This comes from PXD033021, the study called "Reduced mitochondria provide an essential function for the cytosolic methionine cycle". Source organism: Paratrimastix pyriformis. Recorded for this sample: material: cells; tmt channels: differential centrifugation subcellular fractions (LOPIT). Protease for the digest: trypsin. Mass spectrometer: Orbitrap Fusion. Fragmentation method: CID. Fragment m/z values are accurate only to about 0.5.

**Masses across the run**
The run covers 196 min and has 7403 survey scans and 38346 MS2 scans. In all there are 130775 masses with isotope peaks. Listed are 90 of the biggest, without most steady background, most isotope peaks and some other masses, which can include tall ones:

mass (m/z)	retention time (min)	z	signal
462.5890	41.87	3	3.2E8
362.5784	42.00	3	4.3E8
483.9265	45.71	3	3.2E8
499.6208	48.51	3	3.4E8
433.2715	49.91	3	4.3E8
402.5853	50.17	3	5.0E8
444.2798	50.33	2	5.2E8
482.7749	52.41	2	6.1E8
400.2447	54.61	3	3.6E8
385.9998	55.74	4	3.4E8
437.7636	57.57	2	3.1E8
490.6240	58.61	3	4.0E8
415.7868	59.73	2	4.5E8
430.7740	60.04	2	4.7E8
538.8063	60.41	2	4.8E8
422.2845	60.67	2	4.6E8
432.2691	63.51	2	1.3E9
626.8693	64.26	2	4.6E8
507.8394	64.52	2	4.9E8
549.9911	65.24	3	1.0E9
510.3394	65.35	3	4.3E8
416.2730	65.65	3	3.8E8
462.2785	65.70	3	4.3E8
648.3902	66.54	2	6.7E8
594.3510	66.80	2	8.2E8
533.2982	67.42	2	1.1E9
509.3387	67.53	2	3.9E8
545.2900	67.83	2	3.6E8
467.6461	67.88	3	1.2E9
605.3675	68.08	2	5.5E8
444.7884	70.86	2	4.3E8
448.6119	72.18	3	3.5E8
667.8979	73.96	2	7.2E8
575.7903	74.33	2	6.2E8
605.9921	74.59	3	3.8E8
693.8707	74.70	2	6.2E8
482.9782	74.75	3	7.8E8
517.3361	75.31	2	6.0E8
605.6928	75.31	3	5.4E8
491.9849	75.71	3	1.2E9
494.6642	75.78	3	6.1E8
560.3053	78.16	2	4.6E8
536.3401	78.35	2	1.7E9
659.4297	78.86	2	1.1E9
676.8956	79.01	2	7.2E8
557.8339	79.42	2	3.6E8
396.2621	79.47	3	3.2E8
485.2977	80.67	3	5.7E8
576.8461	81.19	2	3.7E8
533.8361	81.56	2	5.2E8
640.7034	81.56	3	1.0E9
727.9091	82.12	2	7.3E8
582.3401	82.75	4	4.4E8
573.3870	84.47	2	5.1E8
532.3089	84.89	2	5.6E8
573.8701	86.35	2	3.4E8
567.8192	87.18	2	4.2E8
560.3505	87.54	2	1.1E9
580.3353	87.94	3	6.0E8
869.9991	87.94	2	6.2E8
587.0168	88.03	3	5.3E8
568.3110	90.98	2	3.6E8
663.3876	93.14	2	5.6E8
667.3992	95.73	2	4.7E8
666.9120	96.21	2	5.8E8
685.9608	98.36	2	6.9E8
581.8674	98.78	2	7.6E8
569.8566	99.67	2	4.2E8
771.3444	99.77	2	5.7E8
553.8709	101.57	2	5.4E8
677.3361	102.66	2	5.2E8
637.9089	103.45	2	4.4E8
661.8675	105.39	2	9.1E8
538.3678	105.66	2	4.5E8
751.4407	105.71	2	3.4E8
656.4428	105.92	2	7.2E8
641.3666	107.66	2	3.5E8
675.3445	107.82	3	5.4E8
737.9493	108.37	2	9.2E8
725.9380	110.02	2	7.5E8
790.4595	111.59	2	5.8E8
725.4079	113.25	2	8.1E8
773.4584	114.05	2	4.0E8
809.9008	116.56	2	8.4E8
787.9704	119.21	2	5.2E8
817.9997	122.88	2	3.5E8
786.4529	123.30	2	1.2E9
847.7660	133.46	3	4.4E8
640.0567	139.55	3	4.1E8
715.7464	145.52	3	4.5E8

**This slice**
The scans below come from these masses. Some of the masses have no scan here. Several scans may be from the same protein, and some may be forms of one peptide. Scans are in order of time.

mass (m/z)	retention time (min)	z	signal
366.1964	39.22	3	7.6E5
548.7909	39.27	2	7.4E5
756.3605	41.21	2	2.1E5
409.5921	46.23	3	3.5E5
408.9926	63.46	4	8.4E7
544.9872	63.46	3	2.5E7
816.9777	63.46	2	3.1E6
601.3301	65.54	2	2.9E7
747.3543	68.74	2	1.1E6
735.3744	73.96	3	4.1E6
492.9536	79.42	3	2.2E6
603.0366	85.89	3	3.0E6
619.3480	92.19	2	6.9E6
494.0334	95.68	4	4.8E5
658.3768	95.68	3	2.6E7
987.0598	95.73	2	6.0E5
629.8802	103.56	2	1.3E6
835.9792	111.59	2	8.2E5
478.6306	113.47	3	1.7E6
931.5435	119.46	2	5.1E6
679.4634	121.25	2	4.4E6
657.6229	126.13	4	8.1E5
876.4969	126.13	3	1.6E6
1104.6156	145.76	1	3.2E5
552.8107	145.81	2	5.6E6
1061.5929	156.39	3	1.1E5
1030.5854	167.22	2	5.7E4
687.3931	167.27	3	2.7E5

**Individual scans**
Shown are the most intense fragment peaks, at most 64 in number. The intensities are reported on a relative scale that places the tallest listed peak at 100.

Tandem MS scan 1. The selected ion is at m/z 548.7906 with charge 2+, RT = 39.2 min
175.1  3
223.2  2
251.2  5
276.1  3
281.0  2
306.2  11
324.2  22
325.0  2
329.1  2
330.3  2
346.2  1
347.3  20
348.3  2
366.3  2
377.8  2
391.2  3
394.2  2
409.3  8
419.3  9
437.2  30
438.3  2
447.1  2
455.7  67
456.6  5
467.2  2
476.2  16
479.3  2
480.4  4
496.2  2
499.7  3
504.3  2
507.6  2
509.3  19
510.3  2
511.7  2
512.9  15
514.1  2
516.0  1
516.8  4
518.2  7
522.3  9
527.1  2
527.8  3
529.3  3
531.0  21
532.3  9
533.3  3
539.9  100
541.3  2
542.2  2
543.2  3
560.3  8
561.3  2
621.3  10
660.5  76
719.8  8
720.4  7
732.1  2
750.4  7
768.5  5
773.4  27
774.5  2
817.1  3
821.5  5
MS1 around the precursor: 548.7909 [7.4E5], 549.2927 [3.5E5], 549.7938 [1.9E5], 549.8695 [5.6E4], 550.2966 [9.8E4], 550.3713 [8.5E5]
Annotated peaks:
539.9 precursor-H2O²⁺
660.5 y6
455.7 y8²⁺
437.2 b4
773.4 y7
324.2 b3
347.3 y3
476.2 y4
306.2 b3-H2O
621.3 b6
532.3 b5-H2O
419.3 b4-H2O
522.3 a5
409.3 a4
750.4 b7
821.5 b8
529.3 y5-H2O
175.1 y1
276.1 y2
533.3 b5-H2O+i
774.5 y7+i
438.3 b4+i
Leading candidate: ADHLLAEATR [0.99]

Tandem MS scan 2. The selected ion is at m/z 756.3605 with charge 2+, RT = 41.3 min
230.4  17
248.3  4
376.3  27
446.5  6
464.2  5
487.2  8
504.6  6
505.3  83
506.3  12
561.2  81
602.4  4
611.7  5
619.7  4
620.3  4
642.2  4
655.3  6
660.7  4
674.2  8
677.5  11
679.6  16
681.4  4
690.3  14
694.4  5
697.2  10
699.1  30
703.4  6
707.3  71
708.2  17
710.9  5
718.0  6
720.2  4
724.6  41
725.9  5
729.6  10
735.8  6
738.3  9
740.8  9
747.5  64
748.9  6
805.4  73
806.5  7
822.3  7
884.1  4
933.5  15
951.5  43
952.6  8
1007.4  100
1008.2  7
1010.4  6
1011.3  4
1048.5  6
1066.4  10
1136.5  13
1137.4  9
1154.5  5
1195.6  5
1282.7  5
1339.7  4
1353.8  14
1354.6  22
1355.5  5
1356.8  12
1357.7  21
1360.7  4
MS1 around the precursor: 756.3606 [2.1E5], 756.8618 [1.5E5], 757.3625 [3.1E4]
Annotated peaks:
1007.4 b7
505.3 y2
561.2 b3
805.4 b5
707.3 y4
747.5 precursor-H2O²⁺
951.5 y6
376.3 y1
708.2 y4+i
933.5 y6-H2O
690.3 b4
1136.5 b8
506.3 y2+i
1066.4 y7
1137.4 b8+i
952.6 y6+i
487.2 y2-H2O
806.5 b5+i
822.3 y5
1048.5 y7-H2O
1195.6 y8
620.3 y3
602.4 y3-H2O
Leading candidate: [TMT6plex]-SEDEDSDEK[TMT6plex] [0.99]

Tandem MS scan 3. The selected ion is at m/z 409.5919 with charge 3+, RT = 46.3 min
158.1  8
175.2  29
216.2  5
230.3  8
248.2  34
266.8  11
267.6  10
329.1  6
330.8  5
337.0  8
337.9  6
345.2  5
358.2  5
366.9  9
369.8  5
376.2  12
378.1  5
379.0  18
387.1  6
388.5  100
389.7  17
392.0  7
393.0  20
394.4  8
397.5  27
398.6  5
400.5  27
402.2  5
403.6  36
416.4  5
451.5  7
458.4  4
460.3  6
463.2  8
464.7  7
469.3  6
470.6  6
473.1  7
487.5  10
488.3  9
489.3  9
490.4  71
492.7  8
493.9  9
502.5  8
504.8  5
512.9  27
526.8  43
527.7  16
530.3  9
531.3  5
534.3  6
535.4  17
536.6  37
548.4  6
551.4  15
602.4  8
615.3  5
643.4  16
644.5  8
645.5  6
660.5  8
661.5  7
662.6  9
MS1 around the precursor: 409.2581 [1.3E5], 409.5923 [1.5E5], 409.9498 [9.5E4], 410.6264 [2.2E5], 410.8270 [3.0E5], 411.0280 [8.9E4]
Annotated peaks: none made
Leading candidate: no reliable match

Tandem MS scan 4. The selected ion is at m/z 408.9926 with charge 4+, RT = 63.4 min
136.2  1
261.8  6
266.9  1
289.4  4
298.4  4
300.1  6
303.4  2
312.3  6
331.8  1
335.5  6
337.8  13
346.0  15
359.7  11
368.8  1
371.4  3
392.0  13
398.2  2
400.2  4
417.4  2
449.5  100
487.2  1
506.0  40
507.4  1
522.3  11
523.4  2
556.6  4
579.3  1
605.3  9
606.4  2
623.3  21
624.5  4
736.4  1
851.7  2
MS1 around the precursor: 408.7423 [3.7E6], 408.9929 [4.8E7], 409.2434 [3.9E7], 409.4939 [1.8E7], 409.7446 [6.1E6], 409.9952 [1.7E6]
Annotated peaks:
449.5 y5²⁺
506.0 y6²⁺
623.3 b3
337.8 y6³⁺
392.0 y4²⁺
359.7 b4-H2O²⁺
522.3 b2
605.3 b3-H2O
335.5 y3²⁺
312.3 b3²⁺
300.1 y5³⁺
556.6 y7²⁺
624.5 b3+i
371.4 y7³⁺
606.4 b3-H2O+i
523.4 b2+i
736.4 b4
Leading candidate: [TMT6plex]-EYTIDIHK[TMT6plex]R [0.99]

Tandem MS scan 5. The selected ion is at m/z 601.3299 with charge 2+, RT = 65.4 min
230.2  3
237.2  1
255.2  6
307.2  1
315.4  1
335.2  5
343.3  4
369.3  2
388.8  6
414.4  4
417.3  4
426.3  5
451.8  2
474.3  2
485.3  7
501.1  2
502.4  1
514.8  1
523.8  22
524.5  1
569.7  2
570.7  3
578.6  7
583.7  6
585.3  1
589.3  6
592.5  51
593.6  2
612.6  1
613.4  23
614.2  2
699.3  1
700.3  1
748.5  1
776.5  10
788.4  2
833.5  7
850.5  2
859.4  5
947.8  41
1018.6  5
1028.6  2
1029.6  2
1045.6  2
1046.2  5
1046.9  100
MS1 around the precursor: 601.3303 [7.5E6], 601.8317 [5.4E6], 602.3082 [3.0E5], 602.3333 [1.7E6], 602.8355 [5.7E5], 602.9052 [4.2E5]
Annotated peaks:
592.5 precursor-H2O²⁺
613.4 b4
776.5 b5
833.5 b6
485.3 b3
589.3 y5
255.2 y2
1018.6 a8
426.3 y4
859.4 y8
414.4 b2
343.3 b1
1028.6 b8-H2O
788.4 y7
614.2 b4+i
Leading candidate: [TMT6plex]-LAAQYGNVH [0.99]

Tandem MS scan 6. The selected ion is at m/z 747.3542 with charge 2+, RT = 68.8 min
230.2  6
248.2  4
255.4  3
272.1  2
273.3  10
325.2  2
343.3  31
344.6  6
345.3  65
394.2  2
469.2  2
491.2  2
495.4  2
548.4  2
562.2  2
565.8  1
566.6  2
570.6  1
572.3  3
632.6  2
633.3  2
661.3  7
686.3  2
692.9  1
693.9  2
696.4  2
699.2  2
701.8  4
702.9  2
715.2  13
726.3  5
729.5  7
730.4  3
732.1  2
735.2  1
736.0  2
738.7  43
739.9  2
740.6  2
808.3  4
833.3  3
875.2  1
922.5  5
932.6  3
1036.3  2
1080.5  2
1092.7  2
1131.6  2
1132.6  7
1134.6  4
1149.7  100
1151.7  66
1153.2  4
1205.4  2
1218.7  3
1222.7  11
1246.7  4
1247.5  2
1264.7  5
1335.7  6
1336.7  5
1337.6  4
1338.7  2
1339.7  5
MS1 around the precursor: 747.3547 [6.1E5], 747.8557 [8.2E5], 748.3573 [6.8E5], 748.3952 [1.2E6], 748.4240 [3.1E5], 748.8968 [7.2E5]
Annotated peaks: none made
Leading candidate: no peptide assigned

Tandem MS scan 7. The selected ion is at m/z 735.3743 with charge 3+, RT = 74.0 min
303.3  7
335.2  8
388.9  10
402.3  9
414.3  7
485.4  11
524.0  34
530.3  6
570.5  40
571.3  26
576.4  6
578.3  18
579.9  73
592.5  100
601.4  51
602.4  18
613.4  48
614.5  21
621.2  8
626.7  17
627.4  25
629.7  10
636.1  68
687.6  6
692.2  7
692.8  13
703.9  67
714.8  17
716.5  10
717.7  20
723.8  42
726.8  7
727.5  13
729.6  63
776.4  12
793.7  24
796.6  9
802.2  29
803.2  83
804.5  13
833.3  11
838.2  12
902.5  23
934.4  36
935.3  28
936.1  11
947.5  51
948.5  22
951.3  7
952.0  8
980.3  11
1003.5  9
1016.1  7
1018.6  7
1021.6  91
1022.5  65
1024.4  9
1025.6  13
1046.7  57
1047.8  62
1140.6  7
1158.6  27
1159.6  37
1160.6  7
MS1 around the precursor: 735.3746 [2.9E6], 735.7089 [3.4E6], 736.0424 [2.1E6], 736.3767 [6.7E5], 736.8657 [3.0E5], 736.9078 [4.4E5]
Compared with scan 5, the neutral mass is about 1002.46 Da heavier. Shared peaks include scan 5's b2, b3, b4 and b5.
Annotated peaks:
592.5 b9²⁺
1021.6 y10
803.2 y8
579.9 y11²⁺
636.1 b10²⁺
1022.5 y10+i
729.6 precursor-H2O³⁺
1046.7 b8
601.4 y6
947.5 b7
613.4 b4
934.4 y9
1158.6 y11
948.5 b7+i
614.5 b4+i
602.4 y6+i
714.8 y14²⁺
692.8 b11-NH3²⁺ or b11-H2O²⁺
838.2 b14²⁺
776.4 b5
980.3 b17²⁺
485.4 b3
388.9 b5²⁺
716.5 y7
629.7 y12²⁺
1003.5 y10-H2O
796.6 y15²⁺
402.3 y4 or y8²⁺
952.0 b16²⁺
1018.6 a8
414.3 b2
303.3 y3
1140.6 y11-H2O
530.3 y5
Leading candidate: [TMT6plex]-LAAQYGNVHSMSDAQVGAR [0.99]

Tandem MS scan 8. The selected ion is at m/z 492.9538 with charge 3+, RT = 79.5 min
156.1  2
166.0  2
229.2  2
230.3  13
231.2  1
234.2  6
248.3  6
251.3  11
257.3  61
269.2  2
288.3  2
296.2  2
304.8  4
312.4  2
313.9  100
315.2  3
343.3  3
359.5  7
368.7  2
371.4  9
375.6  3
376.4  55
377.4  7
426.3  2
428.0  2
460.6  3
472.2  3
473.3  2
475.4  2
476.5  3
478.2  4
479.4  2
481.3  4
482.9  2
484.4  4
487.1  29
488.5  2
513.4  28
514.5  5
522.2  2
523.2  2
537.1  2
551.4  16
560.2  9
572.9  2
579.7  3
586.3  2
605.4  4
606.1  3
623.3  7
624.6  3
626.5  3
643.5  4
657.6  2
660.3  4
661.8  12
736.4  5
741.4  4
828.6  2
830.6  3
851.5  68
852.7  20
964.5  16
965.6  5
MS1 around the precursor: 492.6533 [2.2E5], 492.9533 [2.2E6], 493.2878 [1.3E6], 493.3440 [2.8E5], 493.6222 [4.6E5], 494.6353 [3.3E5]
Compared with scan 4, the neutral mass is about 156.10 Da lighter. The peaks in common include that scan's b2, b3 and b4. Shifted by that mass, divided by the ion's charge: that scan's y3²⁺ to 257.3 (y2²⁺ here), y4²⁺ to 313.9 (y3²⁺ here), y5²⁺ to 371.4 (y4²⁺ here).
Annotated peaks:
313.9 y3²⁺
851.5 b5
257.3 y2²⁺
376.4 y1
487.1 precursor-H2O³⁺
513.4 y2
964.5 b6
371.4 y4²⁺
560.2 y7²⁺
623.3 b3
377.4 y1+i
736.4 b4
514.5 y2+i
965.6 b6+i
605.4 b3-H2O
741.4 y4
626.5 y3
522.2 b2
482.9 b6²⁺
Leading candidate: [TMT6plex]-EYTIDIHK[TMT6plex] [0.99]

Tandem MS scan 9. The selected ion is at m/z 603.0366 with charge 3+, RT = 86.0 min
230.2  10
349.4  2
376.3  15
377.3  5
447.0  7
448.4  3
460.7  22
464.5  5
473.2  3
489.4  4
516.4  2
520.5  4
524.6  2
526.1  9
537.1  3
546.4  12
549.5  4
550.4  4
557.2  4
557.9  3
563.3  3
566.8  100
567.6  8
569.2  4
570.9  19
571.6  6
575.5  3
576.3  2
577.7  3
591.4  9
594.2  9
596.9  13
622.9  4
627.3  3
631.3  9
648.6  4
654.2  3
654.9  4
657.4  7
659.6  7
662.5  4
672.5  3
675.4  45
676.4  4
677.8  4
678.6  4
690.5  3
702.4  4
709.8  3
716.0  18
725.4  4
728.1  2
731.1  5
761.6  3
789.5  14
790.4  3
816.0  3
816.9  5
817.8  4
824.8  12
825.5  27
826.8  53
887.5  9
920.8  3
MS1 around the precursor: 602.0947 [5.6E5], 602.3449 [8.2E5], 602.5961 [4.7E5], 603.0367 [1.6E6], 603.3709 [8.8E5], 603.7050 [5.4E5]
Annotated peaks:
566.8 b6²⁺
675.4 y4
460.7 b4²⁺
716.0 y9²⁺
376.3 y1
546.4 y3
631.3 b7²⁺
887.5 y6
657.4 y4-H2O
676.4 y4+i
489.4 y2
563.3 b3
672.5 y8²⁺
Leading candidate: [TMT6plex]-FSVK[TMT6plex]PDEGIK[TMT6plex] [0.99]

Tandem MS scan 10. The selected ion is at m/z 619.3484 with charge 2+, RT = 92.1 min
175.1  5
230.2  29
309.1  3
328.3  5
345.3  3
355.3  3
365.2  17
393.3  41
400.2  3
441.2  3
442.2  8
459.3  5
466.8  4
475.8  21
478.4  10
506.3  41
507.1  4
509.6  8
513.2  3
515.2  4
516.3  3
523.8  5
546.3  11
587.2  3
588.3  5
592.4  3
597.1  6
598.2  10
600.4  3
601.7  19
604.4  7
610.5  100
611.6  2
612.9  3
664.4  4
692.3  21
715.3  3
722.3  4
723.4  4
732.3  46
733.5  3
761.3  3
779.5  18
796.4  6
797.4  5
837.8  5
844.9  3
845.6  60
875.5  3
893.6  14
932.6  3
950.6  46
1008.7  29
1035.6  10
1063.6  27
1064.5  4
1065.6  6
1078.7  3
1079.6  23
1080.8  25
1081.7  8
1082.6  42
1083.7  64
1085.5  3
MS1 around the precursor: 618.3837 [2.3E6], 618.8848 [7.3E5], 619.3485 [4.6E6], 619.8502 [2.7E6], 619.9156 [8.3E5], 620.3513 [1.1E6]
Annotated peaks:
610.5 precursor-H2O²⁺
845.6 y7
950.6 b6
732.3 y6
393.3 b1
506.3 b2
230.2 y4²⁺
1063.6 b7
692.3 b3
779.5 b4
365.2 a1
893.6 b5
546.3 y5
1035.6 a7
478.4 a2
442.2 y4-NH3
328.3 y3-NH3
175.1 y1
459.3 y4
664.4 a3
1064.5 b7+i
507.1 b2+i
733.5 y6+i
715.3 y6-NH3
345.3 y3
441.2 y4-H2O
932.6 b6-H2O
875.5 b5-H2O
761.3 b4-H2O
Leading candidate: [TMT6plex]-YIWSNGIR [0.99]

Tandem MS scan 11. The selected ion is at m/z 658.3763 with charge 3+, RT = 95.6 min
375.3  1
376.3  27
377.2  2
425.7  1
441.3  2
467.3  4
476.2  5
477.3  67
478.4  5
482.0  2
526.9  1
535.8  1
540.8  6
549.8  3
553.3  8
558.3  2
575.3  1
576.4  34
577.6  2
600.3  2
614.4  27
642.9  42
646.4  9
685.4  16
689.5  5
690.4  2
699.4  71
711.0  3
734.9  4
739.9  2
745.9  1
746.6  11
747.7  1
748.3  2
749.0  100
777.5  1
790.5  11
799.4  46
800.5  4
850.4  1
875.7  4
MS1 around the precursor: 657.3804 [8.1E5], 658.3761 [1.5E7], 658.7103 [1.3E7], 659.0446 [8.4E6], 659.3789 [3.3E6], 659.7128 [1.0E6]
Annotated peaks:
749.0 b12²⁺
699.4 b11²⁺
477.3 y2
799.4 b13²⁺
642.9 b10²⁺
576.4 y3
614.4 b9²⁺
376.3 y1
790.5 b13-H2O²⁺
746.6 y5
553.3 b3
540.8 b8-H2O²⁺
476.2 b7²⁺
689.5 y4
478.4 y2+i
875.7 y6
467.3 b7-H2O²⁺
549.8 b8²⁺
711.0 y11²⁺
577.6 y3+i
377.2 y1+i
747.7 y5+i
Leading candidate: [TMT6plex]-SHVPAETFEGLVTK[TMT6plex] [0.99]

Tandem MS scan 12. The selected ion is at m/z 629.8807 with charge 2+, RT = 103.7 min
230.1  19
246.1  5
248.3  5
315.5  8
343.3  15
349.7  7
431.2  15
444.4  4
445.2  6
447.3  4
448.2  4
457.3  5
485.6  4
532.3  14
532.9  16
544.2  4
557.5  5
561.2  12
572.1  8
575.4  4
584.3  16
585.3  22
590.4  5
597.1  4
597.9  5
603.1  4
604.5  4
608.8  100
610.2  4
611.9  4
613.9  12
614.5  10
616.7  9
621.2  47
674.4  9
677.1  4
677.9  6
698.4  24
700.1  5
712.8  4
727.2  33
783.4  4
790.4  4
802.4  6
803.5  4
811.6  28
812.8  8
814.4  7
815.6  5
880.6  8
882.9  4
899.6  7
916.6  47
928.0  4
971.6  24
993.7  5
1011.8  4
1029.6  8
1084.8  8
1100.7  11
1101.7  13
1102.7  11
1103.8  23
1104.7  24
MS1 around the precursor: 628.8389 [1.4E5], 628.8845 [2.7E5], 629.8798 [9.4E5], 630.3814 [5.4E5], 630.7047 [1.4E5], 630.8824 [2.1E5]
Annotated peaks:
621.2 precursor-H2O²⁺
916.6 y7
811.6 b5
698.4 b4
971.6 b6
585.3 b3
431.2 y3-NH3
343.3 b1
561.2 y4
674.4 y5
1084.8 b7
899.6 y7-NH3
802.4 y6
457.3 b2
557.5 a3
448.2 y3
544.2 y4-NH3
Leading candidate: [TMT6plex]-INQIIC[Carbamidomethyl]IR [0.99]

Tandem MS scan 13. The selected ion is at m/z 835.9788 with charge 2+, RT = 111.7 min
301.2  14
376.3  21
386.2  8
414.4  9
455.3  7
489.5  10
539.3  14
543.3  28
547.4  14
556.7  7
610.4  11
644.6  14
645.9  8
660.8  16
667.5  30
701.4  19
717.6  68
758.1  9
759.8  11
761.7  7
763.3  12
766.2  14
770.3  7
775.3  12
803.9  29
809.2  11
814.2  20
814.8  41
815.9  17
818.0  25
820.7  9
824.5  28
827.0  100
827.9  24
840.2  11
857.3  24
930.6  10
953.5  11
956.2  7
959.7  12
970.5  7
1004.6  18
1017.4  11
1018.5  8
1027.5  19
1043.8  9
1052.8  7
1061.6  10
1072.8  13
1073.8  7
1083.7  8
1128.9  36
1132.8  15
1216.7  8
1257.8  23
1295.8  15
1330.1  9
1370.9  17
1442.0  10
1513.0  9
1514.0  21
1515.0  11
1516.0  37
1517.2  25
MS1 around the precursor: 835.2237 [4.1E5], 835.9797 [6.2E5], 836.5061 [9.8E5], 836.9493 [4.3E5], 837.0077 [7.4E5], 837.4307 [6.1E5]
Annotated peaks:
827.0 precursor-H2O²⁺
814.8 b6
1128.9 y8
667.5 y4
543.3 b3
857.3 y5
1257.8 y9
376.3 y1
1027.5 y7
701.4 b5
1004.6 b7
815.9 b6+i
1370.9 y10
1295.8 b10
1132.8 b9
644.6 b4
539.3 y2
301.2 b1
953.5 y6-NH3
610.4 y3
1061.6 b8
414.4 b2
1043.8 b8-H2O
386.2 a2
970.5 y6
Leading candidate: [TMT6plex]-ALETGIW[Trp->Kynurenin]GAYK[TMT6plex] [0.90]

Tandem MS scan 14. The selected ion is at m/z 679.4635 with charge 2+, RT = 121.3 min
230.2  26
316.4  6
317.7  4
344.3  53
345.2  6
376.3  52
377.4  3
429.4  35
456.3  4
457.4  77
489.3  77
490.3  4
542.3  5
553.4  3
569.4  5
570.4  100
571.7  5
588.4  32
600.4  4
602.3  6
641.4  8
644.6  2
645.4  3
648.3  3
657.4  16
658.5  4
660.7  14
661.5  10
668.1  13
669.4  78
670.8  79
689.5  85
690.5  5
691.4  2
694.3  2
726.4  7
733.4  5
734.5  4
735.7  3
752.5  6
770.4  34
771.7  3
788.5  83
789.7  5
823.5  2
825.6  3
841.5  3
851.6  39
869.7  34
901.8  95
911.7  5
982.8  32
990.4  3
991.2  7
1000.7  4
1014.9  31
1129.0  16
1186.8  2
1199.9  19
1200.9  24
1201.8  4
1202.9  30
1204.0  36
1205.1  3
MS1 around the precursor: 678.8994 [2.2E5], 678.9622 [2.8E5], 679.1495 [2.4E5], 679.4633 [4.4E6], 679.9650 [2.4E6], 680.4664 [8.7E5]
Annotated peaks:
570.4 b3
901.8 y6
689.5 y4
788.5 y5
670.8 precursor-H2O²⁺
669.4 b4
457.4 b2
489.3 y2
344.3 b1
376.3 y1
851.6 b6-H2O
429.4 a2
869.7 b6
770.4 b5
982.8 b7
588.4 y3
1014.9 y7
316.4 a1
752.5 b5-H2O
542.3 a3
690.5 y4+i
490.3 y2+i
553.4 b3-NH3
377.4 y1+i
Leading candidate: [TMT6plex]-NILVTVLK[TMT6plex] [0.99]

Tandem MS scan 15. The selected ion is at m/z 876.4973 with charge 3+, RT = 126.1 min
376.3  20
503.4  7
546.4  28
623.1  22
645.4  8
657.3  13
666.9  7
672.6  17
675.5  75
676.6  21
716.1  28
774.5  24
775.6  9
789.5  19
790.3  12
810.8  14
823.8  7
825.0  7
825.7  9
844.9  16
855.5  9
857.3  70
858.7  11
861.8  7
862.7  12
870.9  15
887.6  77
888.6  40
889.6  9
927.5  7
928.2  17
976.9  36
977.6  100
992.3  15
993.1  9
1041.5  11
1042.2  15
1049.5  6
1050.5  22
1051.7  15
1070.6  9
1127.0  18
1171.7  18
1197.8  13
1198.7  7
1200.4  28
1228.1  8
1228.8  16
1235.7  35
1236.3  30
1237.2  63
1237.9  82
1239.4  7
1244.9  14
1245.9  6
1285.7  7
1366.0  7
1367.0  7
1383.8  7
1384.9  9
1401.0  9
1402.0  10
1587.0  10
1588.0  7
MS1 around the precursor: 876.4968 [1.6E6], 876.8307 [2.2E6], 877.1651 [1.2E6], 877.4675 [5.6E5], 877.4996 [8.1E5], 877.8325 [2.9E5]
Against scan 9, this peptide measures about 820.38 Da heavier. Recurring here: scan 9's y1, y3, y4, y8²⁺ and y9²⁺. Shifted by that mass, divided by the ion's charge: scan 9's b3 to 1383.8 (b10 here), b6²⁺ to 976.9 (b13²⁺ here), b7²⁺ to 1041.5 (b14²⁺ here).
Annotated peaks:
887.6 y6 or b6
675.5 y4
976.9 b13²⁺
546.4 y3
716.1 y9²⁺
774.5 b5
1050.5 b7
623.1 y7²⁺
676.6 y4+i
376.3 y1
789.5 y10²⁺
1127.0 b16²⁺
672.6 y8²⁺
992.3 y13²⁺
1051.7 b7+i
1244.9 y7
1041.5 b14²⁺
775.6 b5+i
645.4 b4
1383.8 b10
927.5 y12²⁺
503.4 a3
1245.9 y7+i
Leading candidate: [TMT6plex]-GPFNELYFSVK[TMT6plex]PDEGIK[TMT6plex] [0.99]

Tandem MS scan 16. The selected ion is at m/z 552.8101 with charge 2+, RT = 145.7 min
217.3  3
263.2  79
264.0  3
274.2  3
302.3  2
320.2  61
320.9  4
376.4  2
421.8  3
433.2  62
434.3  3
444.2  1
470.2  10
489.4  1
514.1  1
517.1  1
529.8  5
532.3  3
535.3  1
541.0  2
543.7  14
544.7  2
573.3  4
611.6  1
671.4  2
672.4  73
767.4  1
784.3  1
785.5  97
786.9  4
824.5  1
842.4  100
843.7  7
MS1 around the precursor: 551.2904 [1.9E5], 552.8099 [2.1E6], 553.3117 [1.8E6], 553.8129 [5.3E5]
Annotated peaks:
842.4 b6
785.5 b5
263.2 y2
672.4 b4
433.2 y4
320.2 y3
543.7 precursor-H2O²⁺
573.3 b3
532.3 y5
434.3 y4+i
302.3 y3-H2O
767.4 b5-H2O
824.5 b6-H2O
Leading candidate: [TMT6plex]-VDEVLGPF [0.99]

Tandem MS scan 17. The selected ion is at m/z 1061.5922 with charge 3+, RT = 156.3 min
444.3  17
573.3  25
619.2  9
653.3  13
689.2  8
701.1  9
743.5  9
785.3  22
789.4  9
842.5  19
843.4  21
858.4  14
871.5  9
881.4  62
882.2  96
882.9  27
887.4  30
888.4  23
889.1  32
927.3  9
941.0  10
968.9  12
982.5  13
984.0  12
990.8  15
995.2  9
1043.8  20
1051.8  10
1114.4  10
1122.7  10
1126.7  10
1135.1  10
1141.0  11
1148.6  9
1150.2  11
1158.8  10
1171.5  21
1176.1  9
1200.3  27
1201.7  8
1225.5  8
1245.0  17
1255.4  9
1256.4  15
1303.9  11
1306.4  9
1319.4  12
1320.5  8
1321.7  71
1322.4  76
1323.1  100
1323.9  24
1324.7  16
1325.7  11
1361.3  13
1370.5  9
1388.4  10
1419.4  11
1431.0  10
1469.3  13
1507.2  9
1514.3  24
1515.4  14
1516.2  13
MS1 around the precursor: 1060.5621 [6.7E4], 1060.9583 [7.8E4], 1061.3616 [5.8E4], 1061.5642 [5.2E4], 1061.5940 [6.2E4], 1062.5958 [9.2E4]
Against scan 9, this peptide measures about 1375.67 Da heavier. The peaks in common include scan 9's y6. Moved by the same mass, divided by the ion's charge: that scan's b4²⁺ to 1148.6 (b16²⁺ here), b7²⁺ to 1319.4 (b19²⁺ here).
Annotated peaks:
887.4 y6
573.3 b3
785.3 b5
1171.5 y16²⁺
842.5 b6
444.3 b2
1256.4 y18²⁺
1319.4 b19²⁺
1122.7 y15²⁺
1431.0 y9
789.4 y10²⁺
1370.5 y20²⁺
1148.6 b16²⁺
Leading candidate: [TMT6plex]-VDEVLGPFNELYFSVK[TMT6plex]PDEGIK[TMT6plex] [0.99]

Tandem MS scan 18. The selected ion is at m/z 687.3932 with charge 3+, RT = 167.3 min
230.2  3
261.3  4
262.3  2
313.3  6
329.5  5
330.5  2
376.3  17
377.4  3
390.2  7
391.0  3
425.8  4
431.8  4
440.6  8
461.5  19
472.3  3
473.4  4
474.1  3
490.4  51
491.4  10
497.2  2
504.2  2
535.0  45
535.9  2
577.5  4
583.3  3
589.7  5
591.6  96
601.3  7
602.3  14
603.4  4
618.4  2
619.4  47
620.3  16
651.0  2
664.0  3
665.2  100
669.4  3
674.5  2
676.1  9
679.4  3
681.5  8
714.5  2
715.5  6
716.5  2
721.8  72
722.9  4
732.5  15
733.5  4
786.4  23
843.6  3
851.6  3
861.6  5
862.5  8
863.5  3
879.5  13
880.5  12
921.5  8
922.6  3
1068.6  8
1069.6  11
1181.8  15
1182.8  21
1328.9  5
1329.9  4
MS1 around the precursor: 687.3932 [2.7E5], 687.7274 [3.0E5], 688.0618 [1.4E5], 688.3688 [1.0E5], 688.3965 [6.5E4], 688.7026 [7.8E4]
Annotated peaks:
665.2 b9²⁺
591.6 b8²⁺
721.8 b10²⁺
490.4 y2
619.4 y3
535.0 b7²⁺
786.4 b11²⁺
461.5 b6²⁺
376.3 y1
620.3 y3+i
732.5 y4
1181.8 b8
602.3 y3-NH3
879.5 y5
491.4 y2+i
862.5 y5-NH3
440.6 y5²⁺
1068.6 b7
681.5 precursor-H2O³⁺
921.5 b6
601.3 y3-H2O
715.5 y4-NH3
861.6 y5-H2O
1328.9 b9
603.4 y3-NH3+i
1329.9 b9+i
473.4 y2-NH3
733.5 y4+i
863.5 y5-NH3+i
922.6 b6+i
377.4 y1+i
716.5 y4-NH3+i
714.5 y4-H2O
Leading candidate: [TMT6plex]-VPYFNAFIFLENK[TMT6plex] [0.99]

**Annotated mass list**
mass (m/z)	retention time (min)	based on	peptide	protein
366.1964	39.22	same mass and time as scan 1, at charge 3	ADHLLAEATR	Formimidoyltransferase-cyclodeaminase (A0ABQ8U6W1)
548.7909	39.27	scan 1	ADHLLAEATR	Formimidoyltransferase-cyclodeaminase (A0ABQ8U6W1)
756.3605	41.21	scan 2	[TMT6plex]-SEDEDSDEK[TMT6plex]	DNA repair protein RAD50 (A0ABQ8UTX3)
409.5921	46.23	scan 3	unassigned	-
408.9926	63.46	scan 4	[TMT6plex]-EYTIDIHK[TMT6plex]R	DNA repair protein RAD50 (A0ABQ8UTX3)
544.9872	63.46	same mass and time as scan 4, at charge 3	[TMT6plex]-EYTIDIHK[TMT6plex]R	DNA repair protein RAD50 (A0ABQ8UTX3)
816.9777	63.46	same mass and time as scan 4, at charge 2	[TMT6plex]-EYTIDIHK[TMT6plex]R	DNA repair protein RAD50 (A0ABQ8UTX3)
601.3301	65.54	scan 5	[TMT6plex]-LAAQYGNVH	Formimidoyltransferase-cyclodeaminase (A0ABQ8U6W1)
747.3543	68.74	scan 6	unassigned	-
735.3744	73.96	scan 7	[TMT6plex]-LAAQYGNVHSMSDAQVGAR	Formimidoyltransferase-cyclodeaminase (A0ABQ8U6W1)
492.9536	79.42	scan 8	[TMT6plex]-EYTIDIHK[TMT6plex]	DNA repair protein RAD50 (A0ABQ8UTX3)
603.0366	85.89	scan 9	[TMT6plex]-FSVK[TMT6plex]PDEGIK[TMT6plex]	H/ACA ribonucleoprotein complex subunit (A0ABQ8USB6)
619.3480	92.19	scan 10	[TMT6plex]-YIWSNGIR	DNA repair protein RAD50 (A0ABQ8UTX3)
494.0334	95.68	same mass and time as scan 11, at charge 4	[TMT6plex]-SHVPAETFEGLVTK[TMT6plex]	DNA repair protein RAD50 (A0ABQ8UTX3)
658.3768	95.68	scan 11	[TMT6plex]-SHVPAETFEGLVTK[TMT6plex]	DNA repair protein RAD50 (A0ABQ8UTX3)
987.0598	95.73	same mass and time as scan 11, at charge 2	[TMT6plex]-SHVPAETFEGLVTK[TMT6plex]	DNA repair protein RAD50 (A0ABQ8UTX3)
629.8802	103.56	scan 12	[TMT6plex]-INQIIC[Carbamidomethyl]IR	Uncharacterized protein (A0ABQ8UYL6)
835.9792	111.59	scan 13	[TMT6plex]-ALETGIW[Trp->Kynurenin]GAYK[TMT6plex]	Formimidoyltransferase-cyclodeaminase (A0ABQ8U6W1)
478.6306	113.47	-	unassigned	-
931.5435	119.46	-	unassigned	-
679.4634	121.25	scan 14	[TMT6plex]-NILVTVLK[TMT6plex]	Uncharacterized protein (A0ABQ8UYL6)
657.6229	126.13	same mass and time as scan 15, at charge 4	[TMT6plex]-GPFNELYFSVK[TMT6plex]PDEGIK[TMT6plex]	H/ACA ribonucleoprotein complex subunit (A0ABQ8USB6)
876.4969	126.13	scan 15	[TMT6plex]-GPFNELYFSVK[TMT6plex]PDEGIK[TMT6plex]	H/ACA ribonucleoprotein complex subunit (A0ABQ8USB6)
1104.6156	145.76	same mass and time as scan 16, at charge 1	[TMT6plex]-VDEVLGPF	H/ACA ribonucleoprotein complex subunit (A0ABQ8USB6)
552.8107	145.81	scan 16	[TMT6plex]-VDEVLGPF	H/ACA ribonucleoprotein complex subunit (A0ABQ8USB6)
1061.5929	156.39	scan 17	[TMT6plex]-VDEVLGPFNELYFSVK[TMT6plex]PDEGIK[TMT6plex]	H/ACA ribonucleoprotein complex subunit (A0ABQ8USB6)
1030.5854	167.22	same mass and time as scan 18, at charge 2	[TMT6plex]-VPYFNAFIFLENK[TMT6plex]	H/ACA ribonucleoprotein complex subunit (A0ABQ8USB6)
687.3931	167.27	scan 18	[TMT6plex]-VPYFNAFIFLENK[TMT6plex]	H/ACA ribonucleoprotein complex subunit (A0ABQ8USB6)

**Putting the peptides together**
- Scans 1, 5, 7 and 13: 4 peptides of Formimidoyltransferase-cyclodeaminase (PAPYR_10839, A0ABQ8U6W1). These scans cover residues 459-488 and 510-519 of its 540 residues.
- Scans 2, 4, 8, 10 and 11: 5 peptides of DNA repair protein RAD50 (PAPYR_561, A0ABQ8UTX3). These scans cover residues 58-66, 105-112, 127-135 and 141-154 of its 819 residues.
- Scans 9, 15, 16, 17 and 18: 5 peptides of H/ACA ribonucleoprotein complex subunit (PAPYR_1175, A0ABQ8USB6). These scans cover residues 66-78 and 84-105 of its 199 residues.
- Scans 12 and 14: 2 peptides of Uncharacterized protein (PAPYR_1131, A0ABQ8UYL6). These scans cover residues 104-111 and 169-176 of its 205 residues.